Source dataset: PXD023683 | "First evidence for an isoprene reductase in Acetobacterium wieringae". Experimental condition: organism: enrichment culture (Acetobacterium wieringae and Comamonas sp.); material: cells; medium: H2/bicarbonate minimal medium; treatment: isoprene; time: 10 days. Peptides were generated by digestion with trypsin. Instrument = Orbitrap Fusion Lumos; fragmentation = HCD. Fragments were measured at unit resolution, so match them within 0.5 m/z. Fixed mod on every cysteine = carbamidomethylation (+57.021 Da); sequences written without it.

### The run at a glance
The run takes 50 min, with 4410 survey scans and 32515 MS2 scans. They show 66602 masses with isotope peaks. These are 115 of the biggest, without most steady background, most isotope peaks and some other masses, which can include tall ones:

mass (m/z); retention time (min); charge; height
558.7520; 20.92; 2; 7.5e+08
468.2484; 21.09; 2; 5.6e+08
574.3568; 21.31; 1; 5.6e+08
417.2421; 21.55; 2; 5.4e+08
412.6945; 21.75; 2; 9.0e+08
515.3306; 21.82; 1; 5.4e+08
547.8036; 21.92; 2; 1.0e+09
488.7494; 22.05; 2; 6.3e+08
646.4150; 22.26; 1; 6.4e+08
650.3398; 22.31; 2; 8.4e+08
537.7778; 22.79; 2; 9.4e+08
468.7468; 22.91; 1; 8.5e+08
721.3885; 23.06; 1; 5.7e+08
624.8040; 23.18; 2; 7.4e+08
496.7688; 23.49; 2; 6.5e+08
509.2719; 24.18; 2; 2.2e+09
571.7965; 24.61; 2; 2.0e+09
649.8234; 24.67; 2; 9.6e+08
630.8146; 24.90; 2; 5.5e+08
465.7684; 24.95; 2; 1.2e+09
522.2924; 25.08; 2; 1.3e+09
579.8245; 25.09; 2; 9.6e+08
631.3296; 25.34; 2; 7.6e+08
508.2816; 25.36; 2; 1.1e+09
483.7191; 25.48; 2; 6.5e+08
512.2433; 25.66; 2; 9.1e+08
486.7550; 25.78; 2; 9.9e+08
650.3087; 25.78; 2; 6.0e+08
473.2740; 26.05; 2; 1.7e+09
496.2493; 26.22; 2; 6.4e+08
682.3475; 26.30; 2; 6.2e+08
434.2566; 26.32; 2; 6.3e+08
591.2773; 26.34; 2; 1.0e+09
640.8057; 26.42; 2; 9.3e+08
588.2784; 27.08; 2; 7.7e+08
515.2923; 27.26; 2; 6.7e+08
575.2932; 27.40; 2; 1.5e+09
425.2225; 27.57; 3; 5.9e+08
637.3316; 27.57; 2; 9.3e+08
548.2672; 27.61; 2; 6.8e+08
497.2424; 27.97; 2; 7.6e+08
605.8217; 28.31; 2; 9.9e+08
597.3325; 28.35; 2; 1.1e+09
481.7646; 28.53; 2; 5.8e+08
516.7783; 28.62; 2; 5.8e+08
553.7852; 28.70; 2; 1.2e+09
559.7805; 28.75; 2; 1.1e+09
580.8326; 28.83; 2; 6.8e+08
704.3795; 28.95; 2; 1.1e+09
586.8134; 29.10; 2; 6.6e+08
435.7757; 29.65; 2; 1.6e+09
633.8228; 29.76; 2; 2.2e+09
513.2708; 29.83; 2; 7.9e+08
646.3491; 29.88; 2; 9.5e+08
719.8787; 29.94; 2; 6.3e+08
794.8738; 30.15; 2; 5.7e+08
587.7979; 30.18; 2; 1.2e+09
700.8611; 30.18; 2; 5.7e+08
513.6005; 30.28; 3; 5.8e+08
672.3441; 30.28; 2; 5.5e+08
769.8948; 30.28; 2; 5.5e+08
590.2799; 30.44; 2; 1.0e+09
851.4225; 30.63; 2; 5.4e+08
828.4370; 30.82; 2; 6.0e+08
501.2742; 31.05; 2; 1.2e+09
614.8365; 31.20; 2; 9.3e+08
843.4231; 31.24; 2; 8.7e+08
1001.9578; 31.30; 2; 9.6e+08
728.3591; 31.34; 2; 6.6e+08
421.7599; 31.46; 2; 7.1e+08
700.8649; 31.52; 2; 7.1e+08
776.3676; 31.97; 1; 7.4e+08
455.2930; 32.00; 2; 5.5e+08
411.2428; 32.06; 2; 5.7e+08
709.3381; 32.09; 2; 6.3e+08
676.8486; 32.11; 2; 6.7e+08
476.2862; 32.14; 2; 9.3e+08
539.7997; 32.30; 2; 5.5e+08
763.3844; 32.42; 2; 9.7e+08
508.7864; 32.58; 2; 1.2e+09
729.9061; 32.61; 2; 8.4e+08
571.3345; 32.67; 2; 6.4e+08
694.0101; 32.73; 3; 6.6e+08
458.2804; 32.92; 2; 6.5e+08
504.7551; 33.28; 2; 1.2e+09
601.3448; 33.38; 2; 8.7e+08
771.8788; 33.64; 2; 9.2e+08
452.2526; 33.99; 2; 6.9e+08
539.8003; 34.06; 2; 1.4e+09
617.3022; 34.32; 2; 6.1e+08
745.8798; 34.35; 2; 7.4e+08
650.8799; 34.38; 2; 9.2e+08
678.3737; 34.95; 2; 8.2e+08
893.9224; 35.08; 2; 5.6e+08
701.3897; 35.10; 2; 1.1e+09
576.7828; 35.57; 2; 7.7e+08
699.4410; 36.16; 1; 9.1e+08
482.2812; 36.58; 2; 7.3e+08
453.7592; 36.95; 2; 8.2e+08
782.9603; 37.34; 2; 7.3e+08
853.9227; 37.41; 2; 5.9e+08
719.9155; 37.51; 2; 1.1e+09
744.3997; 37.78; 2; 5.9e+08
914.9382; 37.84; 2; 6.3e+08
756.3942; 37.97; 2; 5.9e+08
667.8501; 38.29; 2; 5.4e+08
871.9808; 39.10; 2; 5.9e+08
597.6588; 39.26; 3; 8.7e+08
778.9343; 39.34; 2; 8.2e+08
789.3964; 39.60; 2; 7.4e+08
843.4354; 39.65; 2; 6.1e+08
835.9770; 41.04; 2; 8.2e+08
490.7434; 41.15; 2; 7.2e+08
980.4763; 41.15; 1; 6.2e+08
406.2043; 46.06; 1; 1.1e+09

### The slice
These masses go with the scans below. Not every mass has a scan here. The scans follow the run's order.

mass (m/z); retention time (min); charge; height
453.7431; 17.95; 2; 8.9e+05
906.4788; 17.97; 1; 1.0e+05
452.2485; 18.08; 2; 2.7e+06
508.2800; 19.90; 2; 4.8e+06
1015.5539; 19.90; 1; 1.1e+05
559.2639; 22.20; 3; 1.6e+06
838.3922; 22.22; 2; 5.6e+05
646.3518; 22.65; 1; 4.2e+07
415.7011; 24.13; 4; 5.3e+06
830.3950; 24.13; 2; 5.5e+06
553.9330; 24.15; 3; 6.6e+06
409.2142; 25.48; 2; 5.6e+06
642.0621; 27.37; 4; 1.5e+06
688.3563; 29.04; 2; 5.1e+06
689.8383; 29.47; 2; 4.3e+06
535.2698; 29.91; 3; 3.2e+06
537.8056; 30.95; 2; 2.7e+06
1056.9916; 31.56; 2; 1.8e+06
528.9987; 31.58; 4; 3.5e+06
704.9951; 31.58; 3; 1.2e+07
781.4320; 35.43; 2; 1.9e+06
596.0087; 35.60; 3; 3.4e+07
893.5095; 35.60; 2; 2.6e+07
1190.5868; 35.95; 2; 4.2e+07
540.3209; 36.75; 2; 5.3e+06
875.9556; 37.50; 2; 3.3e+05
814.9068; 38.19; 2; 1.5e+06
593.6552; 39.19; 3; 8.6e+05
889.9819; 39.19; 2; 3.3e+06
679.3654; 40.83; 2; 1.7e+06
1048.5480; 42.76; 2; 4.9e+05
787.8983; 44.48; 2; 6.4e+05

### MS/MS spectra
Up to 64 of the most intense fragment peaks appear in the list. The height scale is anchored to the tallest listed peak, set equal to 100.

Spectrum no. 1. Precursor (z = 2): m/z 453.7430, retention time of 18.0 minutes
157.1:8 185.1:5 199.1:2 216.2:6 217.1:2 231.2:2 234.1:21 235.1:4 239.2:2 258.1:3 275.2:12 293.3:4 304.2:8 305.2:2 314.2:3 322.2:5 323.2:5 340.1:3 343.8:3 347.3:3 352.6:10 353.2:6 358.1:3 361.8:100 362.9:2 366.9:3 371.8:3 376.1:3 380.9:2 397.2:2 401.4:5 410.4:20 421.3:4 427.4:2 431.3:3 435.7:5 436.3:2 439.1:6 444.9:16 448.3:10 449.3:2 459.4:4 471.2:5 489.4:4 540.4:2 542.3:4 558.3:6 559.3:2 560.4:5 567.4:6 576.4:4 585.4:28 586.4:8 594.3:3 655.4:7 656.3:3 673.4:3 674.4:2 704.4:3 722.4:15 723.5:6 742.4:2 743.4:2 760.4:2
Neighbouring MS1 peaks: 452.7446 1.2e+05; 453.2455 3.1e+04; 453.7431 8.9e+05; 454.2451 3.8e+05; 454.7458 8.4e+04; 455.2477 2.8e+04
Proposed sequence: SPHHTISK, 99%
Identified fragments: a2 at 157.1; b2 at 185.1; y2 at 234.1; b3-H2O at 304.2; b3 at 322.2; y3 at 347.3; y6^2 at 361.8; y7^2 at 410.4; precursor-H2O^2 at 444.9; y4 at 448.3; y4 isotope at 449.3; b5-H2O at 542.3; b5 at 560.4; y5-H2O at 567.4; y5 at 585.4; y5 isotope at 586.4; b6-H2O at 655.4; b6-H2O isotope at 656.3; b6 at 673.4; y6-H2O at 704.4; y6 at 722.4; y6 isotope at 723.5; b7-H2O at 742.4; b7 at 760.4

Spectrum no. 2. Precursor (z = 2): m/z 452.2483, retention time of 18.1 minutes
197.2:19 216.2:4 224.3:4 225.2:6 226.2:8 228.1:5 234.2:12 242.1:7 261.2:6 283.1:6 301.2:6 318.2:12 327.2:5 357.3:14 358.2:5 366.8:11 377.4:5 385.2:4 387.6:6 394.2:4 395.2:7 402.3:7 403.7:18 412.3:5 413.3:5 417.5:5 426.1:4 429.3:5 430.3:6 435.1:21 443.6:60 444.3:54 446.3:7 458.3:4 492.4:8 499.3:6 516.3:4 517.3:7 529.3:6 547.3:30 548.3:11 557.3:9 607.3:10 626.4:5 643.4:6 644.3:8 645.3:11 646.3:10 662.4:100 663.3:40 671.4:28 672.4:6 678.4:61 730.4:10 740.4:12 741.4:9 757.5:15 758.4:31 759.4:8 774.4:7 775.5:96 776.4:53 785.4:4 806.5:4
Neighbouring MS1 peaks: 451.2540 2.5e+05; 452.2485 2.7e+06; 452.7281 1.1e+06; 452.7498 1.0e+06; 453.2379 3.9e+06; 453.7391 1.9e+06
Proposed sequence: KIDTQGNK, 99%
Identified fragments: b2-H2O at 224.3; b2-NH3 at 225.2; y2 at 261.2; y3-NH3 at 301.2; y3 at 318.2; b3 at 357.3; y4-NH3 at 429.3; a4 at 430.3; precursor-H2O^2 at 443.6; y4 at 446.3; b4 at 458.3; y5-H2O at 529.3; y5 at 547.3; y5 isotope at 548.3; b6-NH3 at 626.4; b6 at 643.4; y6-H2O at 644.3; y6-NH3 at 645.3; y6 at 662.4; y6 isotope at 663.3; b7-NH3 at 740.4; b7 at 757.5; y7-NH3 at 758.4; y7-NH3 isotope at 759.4; y7 at 775.5; y7 isotope at 776.4

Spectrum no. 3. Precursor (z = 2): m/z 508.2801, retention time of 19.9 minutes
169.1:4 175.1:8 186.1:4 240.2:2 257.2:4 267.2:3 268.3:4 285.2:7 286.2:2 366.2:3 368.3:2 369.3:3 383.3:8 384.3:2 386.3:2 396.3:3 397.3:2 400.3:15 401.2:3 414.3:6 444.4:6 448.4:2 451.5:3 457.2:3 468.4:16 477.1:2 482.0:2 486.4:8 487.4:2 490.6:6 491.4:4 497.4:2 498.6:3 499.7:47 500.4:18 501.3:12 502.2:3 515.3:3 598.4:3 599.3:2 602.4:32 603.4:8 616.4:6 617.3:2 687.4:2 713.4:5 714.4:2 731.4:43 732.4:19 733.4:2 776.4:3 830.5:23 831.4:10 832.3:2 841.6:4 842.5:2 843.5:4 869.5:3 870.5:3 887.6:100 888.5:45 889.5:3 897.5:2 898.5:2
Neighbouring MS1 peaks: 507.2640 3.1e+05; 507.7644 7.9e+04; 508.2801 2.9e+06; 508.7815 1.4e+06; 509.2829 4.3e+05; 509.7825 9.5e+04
Proposed sequence: KGVETTPQR, 99%
Identified fragments: b2-NH3 at 169.1; y1 at 175.1; b2 at 186.1; a3 at 257.2; b3-H2O at 267.2; b3-NH3 at 268.3; y3-NH3 at 383.3; y3-NH3 isotope at 384.3; a4 at 386.3; b4-H2O at 396.3; y3 at 400.3; y3 isotope at 401.2; b4 at 414.3; precursor-H2O^2 at 499.7; y4 at 501.3; y4 isotope at 502.2; b5 at 515.3; b6-H2O at 598.4; y5 at 602.4; y5 isotope at 603.4; b6 at 616.4; b6 isotope at 617.3; y6 at 731.4; y6 isotope at 732.4; y7 at 830.5; y7 isotope at 831.4; b8 at 841.6; b8 isotope at 842.5; y8-H2O at 869.5; y8 at 887.6; y8 isotope at 888.5

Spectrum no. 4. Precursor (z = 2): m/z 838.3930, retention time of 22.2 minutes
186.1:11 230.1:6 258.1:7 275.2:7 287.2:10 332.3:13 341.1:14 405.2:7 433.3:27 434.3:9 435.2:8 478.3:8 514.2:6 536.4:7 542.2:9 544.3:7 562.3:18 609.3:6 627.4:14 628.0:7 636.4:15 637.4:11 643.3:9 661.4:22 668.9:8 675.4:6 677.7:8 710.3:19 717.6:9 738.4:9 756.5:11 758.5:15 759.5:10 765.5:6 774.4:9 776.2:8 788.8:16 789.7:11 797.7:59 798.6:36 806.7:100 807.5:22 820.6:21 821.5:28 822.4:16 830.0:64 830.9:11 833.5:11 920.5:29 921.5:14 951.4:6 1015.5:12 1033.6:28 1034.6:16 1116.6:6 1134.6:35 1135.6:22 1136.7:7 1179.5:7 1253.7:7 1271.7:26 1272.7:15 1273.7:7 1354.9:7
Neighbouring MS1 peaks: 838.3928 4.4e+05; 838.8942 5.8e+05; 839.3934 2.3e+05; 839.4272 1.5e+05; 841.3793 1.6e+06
Proposed sequence: CPM(ox)HTISGDVETGKK, 99%
Identified fragments: a2 at 230.1; b2 at 258.1; y2 at 275.2; y3 at 332.3; b3 at 405.2; y4 at 433.3; y4 isotope at 434.3; a4 at 514.2; b4 at 542.2; y5-H2O at 544.3; y5 at 562.3; y12-H2O^2 at 627.4; y12^2 at 636.4; b5 at 643.3; y6 at 661.4; b6-H2O at 738.4; b6 or b14-H2O^2 at 756.5; y7-H2O or y14^2 at 758.5; b14^2 at 765.5; y8 at 833.5; y9 at 920.5; y9 isotope at 921.5; b9 at 1015.5; y10 at 1033.6; y10 isotope at 1034.6; y11-H2O at 1116.6; y11 at 1134.6; y11 isotope at 1135.6; y12-H2O at 1253.7; y12 at 1271.7; y12 isotope at 1272.7

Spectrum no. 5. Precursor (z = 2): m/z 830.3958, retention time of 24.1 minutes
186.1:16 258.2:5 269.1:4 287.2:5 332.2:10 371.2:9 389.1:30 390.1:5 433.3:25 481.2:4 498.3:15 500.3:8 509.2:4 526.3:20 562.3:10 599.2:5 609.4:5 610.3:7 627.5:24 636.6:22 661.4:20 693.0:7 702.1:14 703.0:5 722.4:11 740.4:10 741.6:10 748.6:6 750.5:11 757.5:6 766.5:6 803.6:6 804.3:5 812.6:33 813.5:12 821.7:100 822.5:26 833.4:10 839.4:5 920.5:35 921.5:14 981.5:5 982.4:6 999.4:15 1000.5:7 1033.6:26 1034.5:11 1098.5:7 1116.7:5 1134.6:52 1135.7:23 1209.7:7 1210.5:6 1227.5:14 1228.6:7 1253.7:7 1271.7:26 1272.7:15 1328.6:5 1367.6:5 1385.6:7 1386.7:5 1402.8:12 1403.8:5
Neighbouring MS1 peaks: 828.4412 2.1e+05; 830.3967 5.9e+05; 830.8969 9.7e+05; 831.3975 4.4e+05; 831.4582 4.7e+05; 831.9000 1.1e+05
Against scan 4, this peptide measures about 15.99 Da lighter. Shared peaks include that scan's y5, y6, y8, y9, y10, y11, y12 and y12^2. Shifted by that mass: scan 4's b3 to 389.1, b4 to 526.3, b9 to 999.4.
Proposed sequence: CPMHTISGDVETGKK, 99%
Identified fragments: b2 at 258.2; y3 at 332.2; b3-H2O at 371.2; b3 at 389.1; b3 isotope at 390.1; y4 at 433.3; a4 at 498.3; b9^2 at 500.3; b4-NH3 at 509.2; b4 at 526.3; y5 at 562.3; a5 at 599.2; b5-H2O at 609.4; y12^2 at 636.6; y6 at 661.4; y13^2 at 702.1; b6-H2O at 722.4; b6 at 740.4; y14-H2O^2 at 741.6; y14^2 at 750.5; precursor-H2O^2 at 821.7; y8 at 833.4; y9 at 920.5; y9 isotope at 921.5; b9-H2O at 981.5; b9-NH3 at 982.4; b9 at 999.4; b9 isotope at 1000.5; y10 at 1033.6; y10 isotope at 1034.5; b10 at 1098.5; y11-H2O at 1116.7; y11 at 1134.6; y11 isotope at 1135.7; b11-H2O at 1209.7; b11 at 1227.5; b11 isotope at 1228.6; y12-H2O at 1253.7; y12 at 1271.7; y12 isotope at 1272.7; b12 at 1328.6; b13-H2O at 1367.6; b13 at 1385.6; b13 isotope at 1386.7; y13 at 1402.8; y13 isotope at 1403.8

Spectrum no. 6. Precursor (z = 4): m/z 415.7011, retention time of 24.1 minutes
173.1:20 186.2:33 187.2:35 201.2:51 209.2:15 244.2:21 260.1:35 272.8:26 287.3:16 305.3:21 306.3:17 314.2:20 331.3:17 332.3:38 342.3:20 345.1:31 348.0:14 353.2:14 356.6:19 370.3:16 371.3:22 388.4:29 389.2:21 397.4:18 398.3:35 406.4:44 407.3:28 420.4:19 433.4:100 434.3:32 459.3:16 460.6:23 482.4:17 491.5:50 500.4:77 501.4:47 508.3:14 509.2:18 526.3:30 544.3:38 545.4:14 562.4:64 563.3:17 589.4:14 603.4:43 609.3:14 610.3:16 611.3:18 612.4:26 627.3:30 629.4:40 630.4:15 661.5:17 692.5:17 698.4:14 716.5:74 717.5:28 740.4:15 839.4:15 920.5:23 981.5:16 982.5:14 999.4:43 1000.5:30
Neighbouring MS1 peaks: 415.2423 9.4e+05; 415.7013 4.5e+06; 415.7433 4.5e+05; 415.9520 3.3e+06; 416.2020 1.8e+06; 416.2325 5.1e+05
The same neutral mass as scan 5, at another charge and at about the same time. Recurring here: scan 5's b6, b9, b9^2, y3, y4, y5, y6 and y9.
Proposed sequence: CPMHTISGDVETGKK, 99%
Identified fragments: b5^2 or y3-H2O at 314.2; y6^2 at 331.3; y3 at 332.3; y4 at 433.4; y4 isotope at 434.3; b9-H2O^2 at 491.5; b9^2 at 500.4; b4-H2O at 508.3; b4 at 526.3; y5 at 562.4; y5 isotope at 563.3; b5-H2O at 609.3; b5 at 627.3; y6 at 661.5; b6 at 740.4; y9 at 920.5; b9-H2O at 981.5; b9 at 999.4; b9 isotope at 1000.5

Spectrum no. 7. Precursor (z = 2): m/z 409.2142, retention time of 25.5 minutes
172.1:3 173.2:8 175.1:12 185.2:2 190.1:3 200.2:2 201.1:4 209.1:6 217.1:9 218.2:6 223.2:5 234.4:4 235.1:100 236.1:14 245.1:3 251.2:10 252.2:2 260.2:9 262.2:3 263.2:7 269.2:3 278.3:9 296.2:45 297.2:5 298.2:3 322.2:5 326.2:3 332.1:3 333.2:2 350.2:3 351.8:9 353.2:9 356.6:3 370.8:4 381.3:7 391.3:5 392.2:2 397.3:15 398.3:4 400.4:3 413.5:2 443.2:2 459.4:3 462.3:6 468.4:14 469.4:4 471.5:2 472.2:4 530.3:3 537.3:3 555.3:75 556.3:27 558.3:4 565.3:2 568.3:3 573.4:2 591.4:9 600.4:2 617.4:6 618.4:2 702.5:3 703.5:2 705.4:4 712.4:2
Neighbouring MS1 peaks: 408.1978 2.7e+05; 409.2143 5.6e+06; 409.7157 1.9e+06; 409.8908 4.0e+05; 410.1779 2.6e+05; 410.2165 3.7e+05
Proposed sequence: DFSAHIK, 80%
Identified fragments: a2 at 235.1; b2-H2O at 245.1; y2 at 260.2; b2 at 263.2; y5^2 at 278.3; a3 at 322.2; b3-H2O at 332.1; b3 at 350.2; y6^2 at 351.8; y3 at 397.3; y3 isotope at 398.3; y4 at 468.4; y4 isotope at 469.4; y5-H2O at 537.3; y5 at 555.3; y5 isotope at 556.3; b5 at 558.3

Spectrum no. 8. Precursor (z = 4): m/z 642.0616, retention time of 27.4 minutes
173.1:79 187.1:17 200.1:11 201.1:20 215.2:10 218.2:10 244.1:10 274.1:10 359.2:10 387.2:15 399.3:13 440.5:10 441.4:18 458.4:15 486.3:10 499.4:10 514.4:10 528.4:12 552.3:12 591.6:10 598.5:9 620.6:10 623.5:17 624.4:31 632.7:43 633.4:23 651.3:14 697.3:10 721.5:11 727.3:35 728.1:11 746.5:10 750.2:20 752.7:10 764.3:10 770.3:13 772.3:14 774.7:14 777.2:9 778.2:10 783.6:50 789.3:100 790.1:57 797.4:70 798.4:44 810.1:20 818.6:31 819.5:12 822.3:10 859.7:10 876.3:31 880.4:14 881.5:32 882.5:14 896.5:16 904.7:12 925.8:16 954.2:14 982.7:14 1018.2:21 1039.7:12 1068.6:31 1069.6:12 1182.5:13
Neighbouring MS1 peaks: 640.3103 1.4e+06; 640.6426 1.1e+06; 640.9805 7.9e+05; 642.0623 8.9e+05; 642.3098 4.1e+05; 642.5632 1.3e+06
Proposed sequence: no peptide assigned

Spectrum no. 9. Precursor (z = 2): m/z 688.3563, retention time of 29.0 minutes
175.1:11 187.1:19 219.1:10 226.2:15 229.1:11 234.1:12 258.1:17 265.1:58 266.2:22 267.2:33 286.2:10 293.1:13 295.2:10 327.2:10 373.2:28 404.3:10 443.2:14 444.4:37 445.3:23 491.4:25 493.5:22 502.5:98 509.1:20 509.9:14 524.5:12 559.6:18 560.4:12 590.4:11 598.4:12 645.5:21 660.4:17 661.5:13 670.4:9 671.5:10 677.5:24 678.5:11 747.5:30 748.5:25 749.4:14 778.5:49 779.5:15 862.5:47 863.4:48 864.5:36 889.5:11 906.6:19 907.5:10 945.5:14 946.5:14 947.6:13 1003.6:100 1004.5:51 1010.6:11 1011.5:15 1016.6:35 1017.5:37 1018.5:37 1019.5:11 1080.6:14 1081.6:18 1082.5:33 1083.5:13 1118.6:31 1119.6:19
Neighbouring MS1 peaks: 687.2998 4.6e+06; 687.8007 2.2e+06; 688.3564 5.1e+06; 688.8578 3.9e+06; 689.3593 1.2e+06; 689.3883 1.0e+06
Proposed sequence: SGIDPQTSVSGLSK, 99%
Identified fragments: y2 at 234.1; b3 at 258.1; b4 at 373.2; y4 at 404.3; y5 at 491.4; y10^2 at 502.5; y6 at 590.4; b6 at 598.4; y7-NH3 at 660.4; y7 at 677.5; y7 isotope at 678.5; y8 at 778.5; y8 isotope at 779.5; y9-NH3 at 889.5; y9 at 906.6; y9 isotope at 907.5; y10 at 1003.6; y10 isotope at 1004.5; b11-H2O at 1011.5; y11 at 1118.6; y11 isotope at 1119.6

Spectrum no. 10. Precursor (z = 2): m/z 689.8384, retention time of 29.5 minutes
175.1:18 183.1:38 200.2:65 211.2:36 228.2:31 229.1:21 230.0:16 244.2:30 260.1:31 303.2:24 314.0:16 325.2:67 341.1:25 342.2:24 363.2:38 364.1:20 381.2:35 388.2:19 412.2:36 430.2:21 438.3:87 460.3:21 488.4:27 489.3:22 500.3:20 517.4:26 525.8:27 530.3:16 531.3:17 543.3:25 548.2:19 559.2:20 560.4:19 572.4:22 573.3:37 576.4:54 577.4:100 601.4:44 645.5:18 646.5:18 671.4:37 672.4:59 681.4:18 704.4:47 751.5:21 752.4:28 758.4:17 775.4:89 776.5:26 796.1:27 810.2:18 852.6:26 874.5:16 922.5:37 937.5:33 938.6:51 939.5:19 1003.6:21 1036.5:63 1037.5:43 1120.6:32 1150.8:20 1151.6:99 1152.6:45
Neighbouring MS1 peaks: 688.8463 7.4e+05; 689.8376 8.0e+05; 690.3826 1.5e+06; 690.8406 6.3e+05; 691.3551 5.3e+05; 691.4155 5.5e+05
Proposed sequence: NLDNFAQSTNVR, 99%
Identified fragments: y1 at 175.1; a2 at 200.2; b2-NH3 at 211.2; b2 at 228.2; b3-H2O at 325.2; y3 at 388.2; y4 at 489.3; y5-NH3 at 559.2; y5 at 576.4; y6 at 704.4; y7-NH3 at 758.4; y7 at 775.4; y7 isotope at 776.5; y8 at 922.5; y9 at 1036.5; y9 isotope at 1037.5; y10 at 1151.6; y10 isotope at 1152.6

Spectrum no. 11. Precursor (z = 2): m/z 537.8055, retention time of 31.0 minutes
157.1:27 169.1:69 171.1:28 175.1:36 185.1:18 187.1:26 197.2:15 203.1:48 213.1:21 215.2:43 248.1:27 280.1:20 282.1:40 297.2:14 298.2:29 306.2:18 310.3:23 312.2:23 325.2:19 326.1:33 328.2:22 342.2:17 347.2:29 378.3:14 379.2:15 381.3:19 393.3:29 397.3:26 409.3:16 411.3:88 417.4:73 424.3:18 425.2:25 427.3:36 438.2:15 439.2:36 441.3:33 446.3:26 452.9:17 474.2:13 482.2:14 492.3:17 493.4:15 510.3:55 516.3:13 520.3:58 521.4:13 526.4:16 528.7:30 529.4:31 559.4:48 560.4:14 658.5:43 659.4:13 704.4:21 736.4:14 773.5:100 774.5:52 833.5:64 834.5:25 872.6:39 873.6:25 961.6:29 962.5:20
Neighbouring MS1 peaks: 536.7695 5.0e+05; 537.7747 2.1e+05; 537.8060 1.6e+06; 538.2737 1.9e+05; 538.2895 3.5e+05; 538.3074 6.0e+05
Proposed sequence: SDVDVIVVTK, 99%
Identified fragments: a2 at 175.1; b2-H2O at 185.1; b2 at 203.1; y2 at 248.1; y3 at 347.2; y4 at 446.3; b5 at 516.3; precursor-H2O^2 at 528.7; y5 at 559.4; y5 isotope at 560.4; y6 at 658.5; y6 isotope at 659.4; y7 at 773.5; y7 isotope at 774.5; y8 at 872.6; y8 isotope at 873.6

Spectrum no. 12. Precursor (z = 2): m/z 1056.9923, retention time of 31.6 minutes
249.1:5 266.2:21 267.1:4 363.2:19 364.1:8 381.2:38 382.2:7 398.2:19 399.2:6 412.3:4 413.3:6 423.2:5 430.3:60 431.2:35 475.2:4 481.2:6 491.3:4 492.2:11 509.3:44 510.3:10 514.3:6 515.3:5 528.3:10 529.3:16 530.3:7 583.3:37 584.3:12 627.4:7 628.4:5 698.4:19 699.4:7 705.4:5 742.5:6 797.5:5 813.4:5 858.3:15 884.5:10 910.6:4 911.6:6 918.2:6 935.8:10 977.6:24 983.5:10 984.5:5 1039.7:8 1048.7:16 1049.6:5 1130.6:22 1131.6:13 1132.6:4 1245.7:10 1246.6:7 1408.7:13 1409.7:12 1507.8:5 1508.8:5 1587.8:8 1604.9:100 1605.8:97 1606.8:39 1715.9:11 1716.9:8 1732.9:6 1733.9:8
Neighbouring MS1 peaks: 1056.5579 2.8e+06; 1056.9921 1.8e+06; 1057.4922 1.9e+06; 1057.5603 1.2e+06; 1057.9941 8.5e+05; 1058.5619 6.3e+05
Proposed sequence: NEHQPVYDFVADDGITHR, 99%
Identified fragments: b3-H2O at 363.2; b3 at 381.2; b3 isotope at 382.2; y3 at 413.3; a4 at 481.2; b4-H2O at 491.3; b4-NH3 at 492.2; b4 at 509.3; b4 isotope at 510.3; y5 at 583.3; y5 isotope at 584.3; y6 at 698.4; y6 isotope at 699.4; b6 at 705.4; y7 at 813.4; y8 at 884.5; y16^2 at 935.8; b8 or y9 at 983.5; y10 at 1130.6; y10 isotope at 1131.6; y11 at 1245.7; y11 isotope at 1246.6; y12 at 1408.7; y12 isotope at 1409.7; y13 at 1507.8; y13 isotope at 1508.8; b14 at 1587.8; y14 at 1604.9; y14 isotope at 1605.8; y15-NH3 at 1715.9; y15-NH3 isotope at 1716.9; y15 at 1732.9; y15 isotope at 1733.9

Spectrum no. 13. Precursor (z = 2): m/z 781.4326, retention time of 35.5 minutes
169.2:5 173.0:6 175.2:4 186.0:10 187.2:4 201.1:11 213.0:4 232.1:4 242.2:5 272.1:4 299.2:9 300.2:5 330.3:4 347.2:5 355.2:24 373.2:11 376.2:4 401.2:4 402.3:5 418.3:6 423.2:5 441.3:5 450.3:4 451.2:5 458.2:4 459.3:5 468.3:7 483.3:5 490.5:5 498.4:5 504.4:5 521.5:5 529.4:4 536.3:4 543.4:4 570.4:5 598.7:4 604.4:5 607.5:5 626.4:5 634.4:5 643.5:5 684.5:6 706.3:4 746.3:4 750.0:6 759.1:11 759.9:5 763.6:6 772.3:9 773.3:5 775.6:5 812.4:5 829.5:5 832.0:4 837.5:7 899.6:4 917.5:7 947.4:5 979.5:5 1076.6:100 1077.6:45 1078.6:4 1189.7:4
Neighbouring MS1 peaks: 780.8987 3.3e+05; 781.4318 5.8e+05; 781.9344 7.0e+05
Proposed sequence: SLATIPAAGETVYLR, 99%
Identified fragments: a2 at 173.0; y1 at 175.2; b2 at 201.1; b3 at 272.1; b4-H2O at 355.2; b4 at 373.2; y3 at 451.2; a5 at 458.2; b5-H2O at 468.3; y5-NH3 at 634.4; precursor-H2O^2 at 772.3; y7 at 837.5; y9 at 979.5; y10 at 1076.6; y10 isotope at 1077.6; y11 at 1189.7

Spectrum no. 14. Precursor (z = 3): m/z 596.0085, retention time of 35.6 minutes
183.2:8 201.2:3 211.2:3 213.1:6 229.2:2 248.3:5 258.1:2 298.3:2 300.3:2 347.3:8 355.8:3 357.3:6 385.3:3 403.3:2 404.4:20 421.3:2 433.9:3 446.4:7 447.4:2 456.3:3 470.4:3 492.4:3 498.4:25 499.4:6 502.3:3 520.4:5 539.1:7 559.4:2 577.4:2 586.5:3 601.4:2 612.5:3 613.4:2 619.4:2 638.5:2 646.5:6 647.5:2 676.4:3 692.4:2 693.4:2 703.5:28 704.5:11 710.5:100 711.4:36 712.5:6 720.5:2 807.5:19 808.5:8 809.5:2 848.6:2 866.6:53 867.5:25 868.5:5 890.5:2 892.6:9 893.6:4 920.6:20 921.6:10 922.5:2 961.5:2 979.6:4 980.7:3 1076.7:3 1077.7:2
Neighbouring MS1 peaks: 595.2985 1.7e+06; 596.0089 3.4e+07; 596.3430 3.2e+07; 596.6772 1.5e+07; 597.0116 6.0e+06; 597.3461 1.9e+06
Proposed sequence: REVLPDPIYGSIVVTK, 99%
Identified fragments: y2 at 248.3; b5^2 at 298.3; y3 at 347.3; b6^2 at 355.8; a3 at 357.3; b3 at 385.3; b7^2 at 404.4; y8^2 at 433.9; y4 at 446.4; y4 isotope at 447.4; a4 at 470.4; b4 at 498.4; b4 isotope at 499.4; y10^2 at 539.1; y5 at 559.4; y6 at 646.5; y6 isotope at 647.5; b6-NH3 at 693.4; y7 at 703.5; y7 isotope at 704.5; b6 at 710.5; b6 isotope at 711.4; b7 at 807.5; b7 isotope at 808.5; y8 at 866.6; y8 isotope at 867.5; a8 at 892.6; b8 at 920.6; b8 isotope at 921.6; y9 at 979.6; y9 isotope at 980.7; y10 at 1076.7; y10 isotope at 1077.7

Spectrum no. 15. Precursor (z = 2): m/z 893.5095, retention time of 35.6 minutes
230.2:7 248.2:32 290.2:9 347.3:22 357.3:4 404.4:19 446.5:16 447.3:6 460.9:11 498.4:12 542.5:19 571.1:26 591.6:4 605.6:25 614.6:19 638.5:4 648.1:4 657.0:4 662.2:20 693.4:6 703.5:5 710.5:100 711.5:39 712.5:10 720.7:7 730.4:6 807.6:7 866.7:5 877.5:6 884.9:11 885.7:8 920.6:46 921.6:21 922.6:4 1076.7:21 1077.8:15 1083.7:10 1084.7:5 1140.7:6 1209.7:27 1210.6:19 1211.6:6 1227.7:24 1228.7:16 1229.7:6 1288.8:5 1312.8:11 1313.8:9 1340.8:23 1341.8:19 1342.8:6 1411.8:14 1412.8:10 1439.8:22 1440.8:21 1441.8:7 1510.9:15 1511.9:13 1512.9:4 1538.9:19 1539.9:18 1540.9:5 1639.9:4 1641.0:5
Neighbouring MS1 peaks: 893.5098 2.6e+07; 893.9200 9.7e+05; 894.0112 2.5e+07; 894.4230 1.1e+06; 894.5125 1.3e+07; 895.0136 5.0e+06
The same neutral mass as scan 14, in a different charge state and at about the same time. The peaks in common include scan 14's b7, b8, y2, y3, y4, y7, y8 and y10.
Proposed sequence: REVLPDPIYGSIVVTK, 99%
Identified fragments: y2-H2O at 230.2; y2 at 248.2; y3 at 347.3; a3 at 357.3; y4 at 446.5; y4 isotope at 447.3; b8^2 at 460.9; b4 at 498.4; b9^2 or y5-NH3 at 542.5; b10^2 at 571.1; b11^2 at 614.6; b6-NH3 at 693.4; y7 at 703.5; b6 at 710.5; b6 isotope at 711.5; b7 at 807.6; y8 at 866.7; precursor-H2O^2 at 884.9; b8 at 920.6; b8 isotope at 921.6; y10 at 1076.7; y10 isotope at 1077.8; b9 at 1083.7; b9 isotope at 1084.7; b10 at 1140.7; b11-H2O at 1209.7; b11 at 1227.7; b11 isotope at 1228.7; y12 at 1288.8; a12 at 1312.8; b12 at 1340.8; b12 isotope at 1341.8; a13 at 1411.8; b13 at 1439.8; b13 isotope at 1440.8; a14 at 1510.9; b14 at 1538.9; b14 isotope at 1539.9; b15 at 1639.9; b15 isotope at 1641.0

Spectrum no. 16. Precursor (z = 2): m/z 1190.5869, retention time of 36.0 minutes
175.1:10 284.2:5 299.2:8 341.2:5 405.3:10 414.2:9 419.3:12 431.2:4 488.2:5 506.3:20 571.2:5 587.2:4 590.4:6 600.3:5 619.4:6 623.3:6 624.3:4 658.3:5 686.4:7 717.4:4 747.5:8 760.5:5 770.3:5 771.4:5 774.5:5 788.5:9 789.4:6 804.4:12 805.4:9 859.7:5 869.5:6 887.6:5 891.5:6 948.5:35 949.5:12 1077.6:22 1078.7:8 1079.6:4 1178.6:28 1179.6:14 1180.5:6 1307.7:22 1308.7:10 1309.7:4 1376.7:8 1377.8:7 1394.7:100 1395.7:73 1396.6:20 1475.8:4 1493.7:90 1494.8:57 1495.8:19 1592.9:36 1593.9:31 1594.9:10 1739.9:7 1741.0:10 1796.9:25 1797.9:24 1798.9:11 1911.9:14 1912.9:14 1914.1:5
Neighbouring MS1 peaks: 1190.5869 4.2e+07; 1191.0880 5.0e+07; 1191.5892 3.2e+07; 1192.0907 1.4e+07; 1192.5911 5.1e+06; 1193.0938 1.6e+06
Proposed sequence: GILGQDGFVVSETEGSGGAITTER, 99%
Identified fragments: y1 at 175.1; b3 at 284.2; b4 at 341.2; y3 at 405.3; y4-H2O at 488.2; y4 at 506.3; y5 at 619.4; b7-H2O at 623.3; y7 at 747.5; a8 at 760.5; b8-H2O at 770.3; b8-NH3 at 771.4; b8 at 788.5; b8 isotope at 789.4; y8 at 804.4; b9-H2O at 869.5; b9 at 887.6; y9 at 891.5; y10 at 948.5; y10 isotope at 949.5; y11 at 1077.6; y11 isotope at 1078.7; y12 at 1178.6; y12 isotope at 1179.6; y13 at 1307.7; y13 isotope at 1308.7; y14-H2O at 1376.7; y14-H2O isotope at 1377.8; y14 at 1394.7; y14 isotope at 1395.7; y15-H2O at 1475.8; y15 at 1493.7; y15 isotope at 1494.8; y16 at 1592.9; y16 isotope at 1593.9; y17 at 1739.9; y18 at 1796.9; y18 isotope at 1797.9; y19 at 1911.9; y19 isotope at 1912.9

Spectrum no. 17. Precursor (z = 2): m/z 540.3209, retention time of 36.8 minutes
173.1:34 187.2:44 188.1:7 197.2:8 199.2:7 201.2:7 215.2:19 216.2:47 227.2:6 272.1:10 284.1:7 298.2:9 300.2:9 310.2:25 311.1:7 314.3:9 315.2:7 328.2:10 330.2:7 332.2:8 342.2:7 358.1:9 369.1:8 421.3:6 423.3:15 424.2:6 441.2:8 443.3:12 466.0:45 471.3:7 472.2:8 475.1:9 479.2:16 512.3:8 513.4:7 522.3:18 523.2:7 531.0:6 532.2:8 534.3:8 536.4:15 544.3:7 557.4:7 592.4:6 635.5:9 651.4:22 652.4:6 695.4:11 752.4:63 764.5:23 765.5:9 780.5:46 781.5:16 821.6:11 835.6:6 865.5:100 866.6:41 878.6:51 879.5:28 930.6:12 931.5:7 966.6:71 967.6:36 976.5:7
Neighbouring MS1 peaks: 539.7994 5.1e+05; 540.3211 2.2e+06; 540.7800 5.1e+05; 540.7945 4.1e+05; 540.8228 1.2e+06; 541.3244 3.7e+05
Proposed sequence: ITTLDLLYK, 99%
Identified fragments: a2 at 187.2; b2-H2O at 197.2; b2 at 215.2; b3-H2O at 298.2; y2 at 310.2; y3 at 423.3; y3 isotope at 424.2; y4 at 536.4; b5 at 544.3; y5 at 651.4; y5 isotope at 652.4; b7-H2O at 752.4; y6 at 764.5; y6 isotope at 765.5; y7 at 865.5; y7 isotope at 866.6; y8 at 966.6; y8 isotope at 967.6

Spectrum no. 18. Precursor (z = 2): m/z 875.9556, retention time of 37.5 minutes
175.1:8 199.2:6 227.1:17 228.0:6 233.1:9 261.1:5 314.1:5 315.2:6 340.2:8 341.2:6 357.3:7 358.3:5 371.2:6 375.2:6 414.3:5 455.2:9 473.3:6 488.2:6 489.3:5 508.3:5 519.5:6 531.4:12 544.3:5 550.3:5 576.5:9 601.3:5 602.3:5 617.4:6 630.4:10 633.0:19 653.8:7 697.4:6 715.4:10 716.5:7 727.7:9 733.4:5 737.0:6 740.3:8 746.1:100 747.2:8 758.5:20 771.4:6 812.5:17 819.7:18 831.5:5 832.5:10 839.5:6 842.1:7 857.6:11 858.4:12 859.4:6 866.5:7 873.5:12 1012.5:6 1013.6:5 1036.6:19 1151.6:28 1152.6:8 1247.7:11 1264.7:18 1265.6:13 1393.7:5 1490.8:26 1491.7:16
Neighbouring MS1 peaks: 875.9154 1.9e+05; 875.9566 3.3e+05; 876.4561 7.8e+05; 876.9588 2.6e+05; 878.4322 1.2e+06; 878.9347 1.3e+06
Proposed sequence: IFPEIDYDKVEQVR, 99%
Identified fragments: y1 at 175.1; a2 at 233.1; b2 at 261.1; b3-H2O at 340.2; b3 at 358.3; y4 at 531.4; y9^2 at 576.5; y5 at 630.4; y10^2 at 633.0; b6 at 715.4; y12-H2O^2 at 737.0; y12^2 at 746.1; y6 at 758.5; y13^2 at 819.7; y7 at 873.5; y8 at 1036.6; y9 at 1151.6; y9 isotope at 1152.6; y10-NH3 at 1247.7; y10 at 1264.7; y10 isotope at 1265.6; y11 at 1393.7; y12 at 1490.8; y12 isotope at 1491.7

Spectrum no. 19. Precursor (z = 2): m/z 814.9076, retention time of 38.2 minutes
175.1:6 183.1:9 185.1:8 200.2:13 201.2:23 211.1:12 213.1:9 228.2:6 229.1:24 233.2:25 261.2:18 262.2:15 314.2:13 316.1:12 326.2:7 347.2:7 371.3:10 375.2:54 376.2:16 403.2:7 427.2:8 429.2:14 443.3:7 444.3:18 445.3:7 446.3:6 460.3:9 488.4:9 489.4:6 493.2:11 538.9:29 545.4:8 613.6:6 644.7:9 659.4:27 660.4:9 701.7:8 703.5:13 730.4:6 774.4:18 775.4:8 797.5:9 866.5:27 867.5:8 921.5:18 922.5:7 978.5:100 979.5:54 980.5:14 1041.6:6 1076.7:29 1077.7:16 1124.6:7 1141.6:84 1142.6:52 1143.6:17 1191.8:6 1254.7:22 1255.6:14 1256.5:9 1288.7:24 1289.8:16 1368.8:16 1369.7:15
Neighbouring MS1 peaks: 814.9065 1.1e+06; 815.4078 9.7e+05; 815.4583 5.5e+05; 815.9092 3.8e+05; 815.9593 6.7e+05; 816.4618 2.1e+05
Proposed sequence: LFNLYGFDNTPTAR, 99%
Identified fragments: y1 at 175.1; y2-H2O at 228.2; y2-NH3 at 229.1; a2 at 233.2; b2 at 261.2; y3 at 347.2; b3 at 375.2; b3 isotope at 376.2; y4-NH3 at 427.2; y4 at 444.3; y4 isotope at 445.3; a4 at 460.3; b4 at 488.4; y5 at 545.4; y6 at 659.4; y6 isotope at 660.4; y7 at 774.4; y7 isotope at 775.4; y8 at 921.5; y8 isotope at 922.5; y9 at 978.5; y9 isotope at 979.5; y10-NH3 at 1124.6; y10 at 1141.6; y10 isotope at 1142.6; y11 at 1254.7; y11 isotope at 1255.6; y12 at 1368.8; y12 isotope at 1369.7

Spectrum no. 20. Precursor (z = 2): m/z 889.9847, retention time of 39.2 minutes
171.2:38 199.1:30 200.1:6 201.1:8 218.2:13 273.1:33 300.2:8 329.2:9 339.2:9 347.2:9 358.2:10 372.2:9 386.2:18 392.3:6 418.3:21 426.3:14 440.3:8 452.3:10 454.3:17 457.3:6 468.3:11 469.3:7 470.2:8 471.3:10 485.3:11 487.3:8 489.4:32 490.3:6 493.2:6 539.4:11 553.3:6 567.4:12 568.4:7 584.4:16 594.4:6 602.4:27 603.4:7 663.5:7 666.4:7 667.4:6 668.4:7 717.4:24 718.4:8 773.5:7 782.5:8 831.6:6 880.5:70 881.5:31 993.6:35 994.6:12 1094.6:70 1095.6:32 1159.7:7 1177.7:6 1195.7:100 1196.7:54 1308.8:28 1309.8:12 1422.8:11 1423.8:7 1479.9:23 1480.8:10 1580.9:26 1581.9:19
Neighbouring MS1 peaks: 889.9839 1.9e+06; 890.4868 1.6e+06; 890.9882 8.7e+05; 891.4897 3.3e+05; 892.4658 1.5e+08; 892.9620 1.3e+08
Proposed sequence: VVTGNLTTIYDIAAEAK, 90%
Identified fragments: a2 at 171.2; b2 at 199.1; y2-NH3 at 201.1; y2 at 218.2; b3 at 300.2; y3-H2O or a4 at 329.2; b4-H2O at 339.2; y3 at 347.2; y4 at 418.3; b5-NH3 at 454.3; b5 at 471.3; y5 at 489.4; y5 isotope at 490.3; b6-NH3 at 567.4; b6 at 584.4; y6 at 602.4; y6 isotope at 603.4; b7-NH3 at 668.4; y7 at 717.4; y7 isotope at 718.4; y16-H2O^2 at 831.6; y8 at 880.5; y8 isotope at 881.5; y9 at 993.6; y9 isotope at 994.6; y10 at 1094.6; y10 isotope at 1095.6; b11-H2O at 1159.7; y11 at 1195.7; y11 isotope at 1196.7; y12 at 1308.8; y12 isotope at 1309.8; y13 at 1422.8; y13 isotope at 1423.8; y14 at 1479.9; y14 isotope at 1480.8; y15 at 1580.9; y15 isotope at 1581.9

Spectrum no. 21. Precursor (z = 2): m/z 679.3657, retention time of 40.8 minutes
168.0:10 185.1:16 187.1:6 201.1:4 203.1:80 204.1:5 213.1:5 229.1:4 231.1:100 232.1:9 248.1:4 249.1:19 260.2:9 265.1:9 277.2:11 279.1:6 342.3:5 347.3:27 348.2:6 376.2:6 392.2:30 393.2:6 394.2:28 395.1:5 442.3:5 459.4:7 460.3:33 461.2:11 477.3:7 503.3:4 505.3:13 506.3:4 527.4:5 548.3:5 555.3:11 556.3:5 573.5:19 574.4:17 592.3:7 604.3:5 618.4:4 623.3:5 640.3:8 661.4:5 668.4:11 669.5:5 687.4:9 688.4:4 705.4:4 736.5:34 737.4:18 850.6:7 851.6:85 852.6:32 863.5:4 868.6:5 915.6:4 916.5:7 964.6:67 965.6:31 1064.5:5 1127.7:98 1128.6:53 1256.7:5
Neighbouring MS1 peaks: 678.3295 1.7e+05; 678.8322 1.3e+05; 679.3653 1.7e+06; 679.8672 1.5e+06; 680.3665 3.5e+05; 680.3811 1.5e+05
Proposed sequence: TEYLDYILSIK, 99%
Identified fragments: a2 at 203.1; b2-H2O at 213.1; b2 at 231.1; y2 at 260.2; y3 at 347.3; b3-H2O at 376.2; b3 at 394.2; b3 isotope at 395.1; y4-H2O at 442.3; y4 at 460.3; y4 isotope at 461.2; y5 at 573.5; b5-H2O at 604.3; y6 at 736.5; y6 isotope at 737.4; y7 at 851.6; y7 isotope at 852.6; y8 at 964.6; y8 isotope at 965.6; y9 at 1127.7; y9 isotope at 1128.6; y10 at 1256.7

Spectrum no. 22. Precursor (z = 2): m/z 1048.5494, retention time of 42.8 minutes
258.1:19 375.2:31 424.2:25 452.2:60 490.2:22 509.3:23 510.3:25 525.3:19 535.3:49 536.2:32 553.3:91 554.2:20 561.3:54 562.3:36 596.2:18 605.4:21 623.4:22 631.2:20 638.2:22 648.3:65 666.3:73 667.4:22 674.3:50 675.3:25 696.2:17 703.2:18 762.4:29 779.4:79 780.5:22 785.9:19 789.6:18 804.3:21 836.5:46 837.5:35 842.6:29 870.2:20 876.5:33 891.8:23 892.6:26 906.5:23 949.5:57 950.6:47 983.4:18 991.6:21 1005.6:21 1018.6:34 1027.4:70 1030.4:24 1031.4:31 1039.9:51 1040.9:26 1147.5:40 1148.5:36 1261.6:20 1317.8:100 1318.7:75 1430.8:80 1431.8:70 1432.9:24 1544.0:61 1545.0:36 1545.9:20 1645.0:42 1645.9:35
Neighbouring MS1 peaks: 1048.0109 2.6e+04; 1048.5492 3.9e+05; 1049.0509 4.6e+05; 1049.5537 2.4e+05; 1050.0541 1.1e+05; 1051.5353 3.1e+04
Proposed sequence: (carb)-GVDHTILGIVGDTTLADVEK, 85%
Identified fragments: y2-H2O at 258.1; y3 at 375.2; a4 at 424.2; b4 at 452.2; y4 at 490.2; b5-H2O at 535.3; b5 at 553.3; b5 isotope at 554.2; y5 at 561.3; y12^2 at 631.2; a6 at 638.2; b6-H2O at 648.3; b6 at 666.3; b6 isotope at 667.4; y6 at 674.3; y6 isotope at 675.3; b7 at 779.4; b7 isotope at 780.5; b8 at 836.5; y8 at 876.5; y17^2 at 891.8; b9 at 949.5; y9 at 991.6; y10-H2O or b10-H2O at 1030.4; precursor-H2O^2 at 1039.9; y11 at 1147.5; y11 isotope at 1148.5; y13 at 1317.8; y13 isotope at 1318.7; y14 at 1430.8; y14 isotope at 1431.8; y15 at 1544.0; y15 isotope at 1545.0; y16 at 1645.0; y16 isotope at 1645.9

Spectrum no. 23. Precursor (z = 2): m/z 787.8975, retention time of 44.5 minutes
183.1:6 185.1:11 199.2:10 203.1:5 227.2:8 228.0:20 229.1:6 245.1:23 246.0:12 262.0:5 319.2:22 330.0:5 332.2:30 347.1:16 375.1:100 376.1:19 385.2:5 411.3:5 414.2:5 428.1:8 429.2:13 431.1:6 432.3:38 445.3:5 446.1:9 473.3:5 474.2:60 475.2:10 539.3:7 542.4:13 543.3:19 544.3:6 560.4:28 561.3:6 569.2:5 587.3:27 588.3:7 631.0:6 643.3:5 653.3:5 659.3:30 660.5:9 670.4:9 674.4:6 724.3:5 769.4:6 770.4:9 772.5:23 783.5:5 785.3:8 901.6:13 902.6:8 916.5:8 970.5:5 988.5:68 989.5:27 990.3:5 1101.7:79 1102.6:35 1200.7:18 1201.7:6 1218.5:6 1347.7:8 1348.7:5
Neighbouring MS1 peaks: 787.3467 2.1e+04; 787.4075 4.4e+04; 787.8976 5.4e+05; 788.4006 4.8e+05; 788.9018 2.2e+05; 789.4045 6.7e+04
Proposed sequence: (carb)-SDEVLSELVQLGDK, 90%
Identified fragments: b2-H2O at 228.0; y2-NH3 at 245.1; y2 at 262.0; y3 at 319.2; a3 at 347.1; b3 at 375.1; b3 isotope at 376.1; y4-H2O at 414.2; y4 at 432.3; a4 at 446.1; b4 at 474.2; b4 isotope at 475.2; y5-H2O or y10-H2O^2 at 542.4; y5-NH3 at 543.3; y5-NH3 isotope at 544.3; y5 at 560.4; y5 isotope at 561.3; b5-H2O at 569.2; b5 at 587.3; b5 isotope at 588.3; y6 at 659.3; y6 isotope at 660.5; b6 at 674.4; y7 at 772.5; b7-H2O at 785.3; y8 at 901.6; y8 isotope at 902.6; b8 at 916.5; y9-H2O at 970.5; y9 at 988.5; y9 isotope at 989.5; y10 at 1101.7; y10 isotope at 1102.6; y11 at 1200.7; y11 isotope at 1201.7

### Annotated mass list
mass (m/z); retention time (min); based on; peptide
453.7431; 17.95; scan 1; SPHHTISK
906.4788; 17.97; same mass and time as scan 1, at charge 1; SPHHTISK
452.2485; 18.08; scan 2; KIDTQGNK
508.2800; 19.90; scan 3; KGVETTPQR
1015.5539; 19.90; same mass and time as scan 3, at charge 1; KGVETTPQR
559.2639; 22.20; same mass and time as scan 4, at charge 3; CPM(ox)HTISGDVETGKK
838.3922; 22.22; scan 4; CPM(ox)HTISGDVETGKK
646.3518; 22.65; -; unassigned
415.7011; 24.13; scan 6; CPMHTISGDVETGKK
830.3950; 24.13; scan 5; CPMHTISGDVETGKK
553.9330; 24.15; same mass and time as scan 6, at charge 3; CPMHTISGDVETGKK
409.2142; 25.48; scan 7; DFSAHIK (uncertain)
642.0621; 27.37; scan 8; unassigned
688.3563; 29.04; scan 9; SGIDPQTSVSGLSK
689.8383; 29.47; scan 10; NLDNFAQSTNVR
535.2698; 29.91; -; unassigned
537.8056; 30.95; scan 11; SDVDVIVVTK
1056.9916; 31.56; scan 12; NEHQPVYDFVADDGITHR
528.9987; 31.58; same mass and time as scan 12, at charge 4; NEHQPVYDFVADDGITHR
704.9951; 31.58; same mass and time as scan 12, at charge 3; NEHQPVYDFVADDGITHR
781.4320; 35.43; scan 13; SLATIPAAGETVYLR
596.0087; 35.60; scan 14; REVLPDPIYGSIVVTK
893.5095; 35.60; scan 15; REVLPDPIYGSIVVTK
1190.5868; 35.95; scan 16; GILGQDGFVVSETEGSGGAITTER
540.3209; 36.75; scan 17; ITTLDLLYK
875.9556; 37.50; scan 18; IFPEIDYDKVEQVR
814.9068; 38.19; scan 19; LFNLYGFDNTPTAR
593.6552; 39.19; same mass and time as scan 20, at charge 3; VVTGNLTTIYDIAAEAK
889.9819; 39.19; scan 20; VVTGNLTTIYDIAAEAK
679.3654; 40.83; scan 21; TEYLDYILSIK
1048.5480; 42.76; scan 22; (carb)-GVDHTILGIVGDTTLADVEK
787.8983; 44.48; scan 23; (carb)-SDEVLSELVQLGDK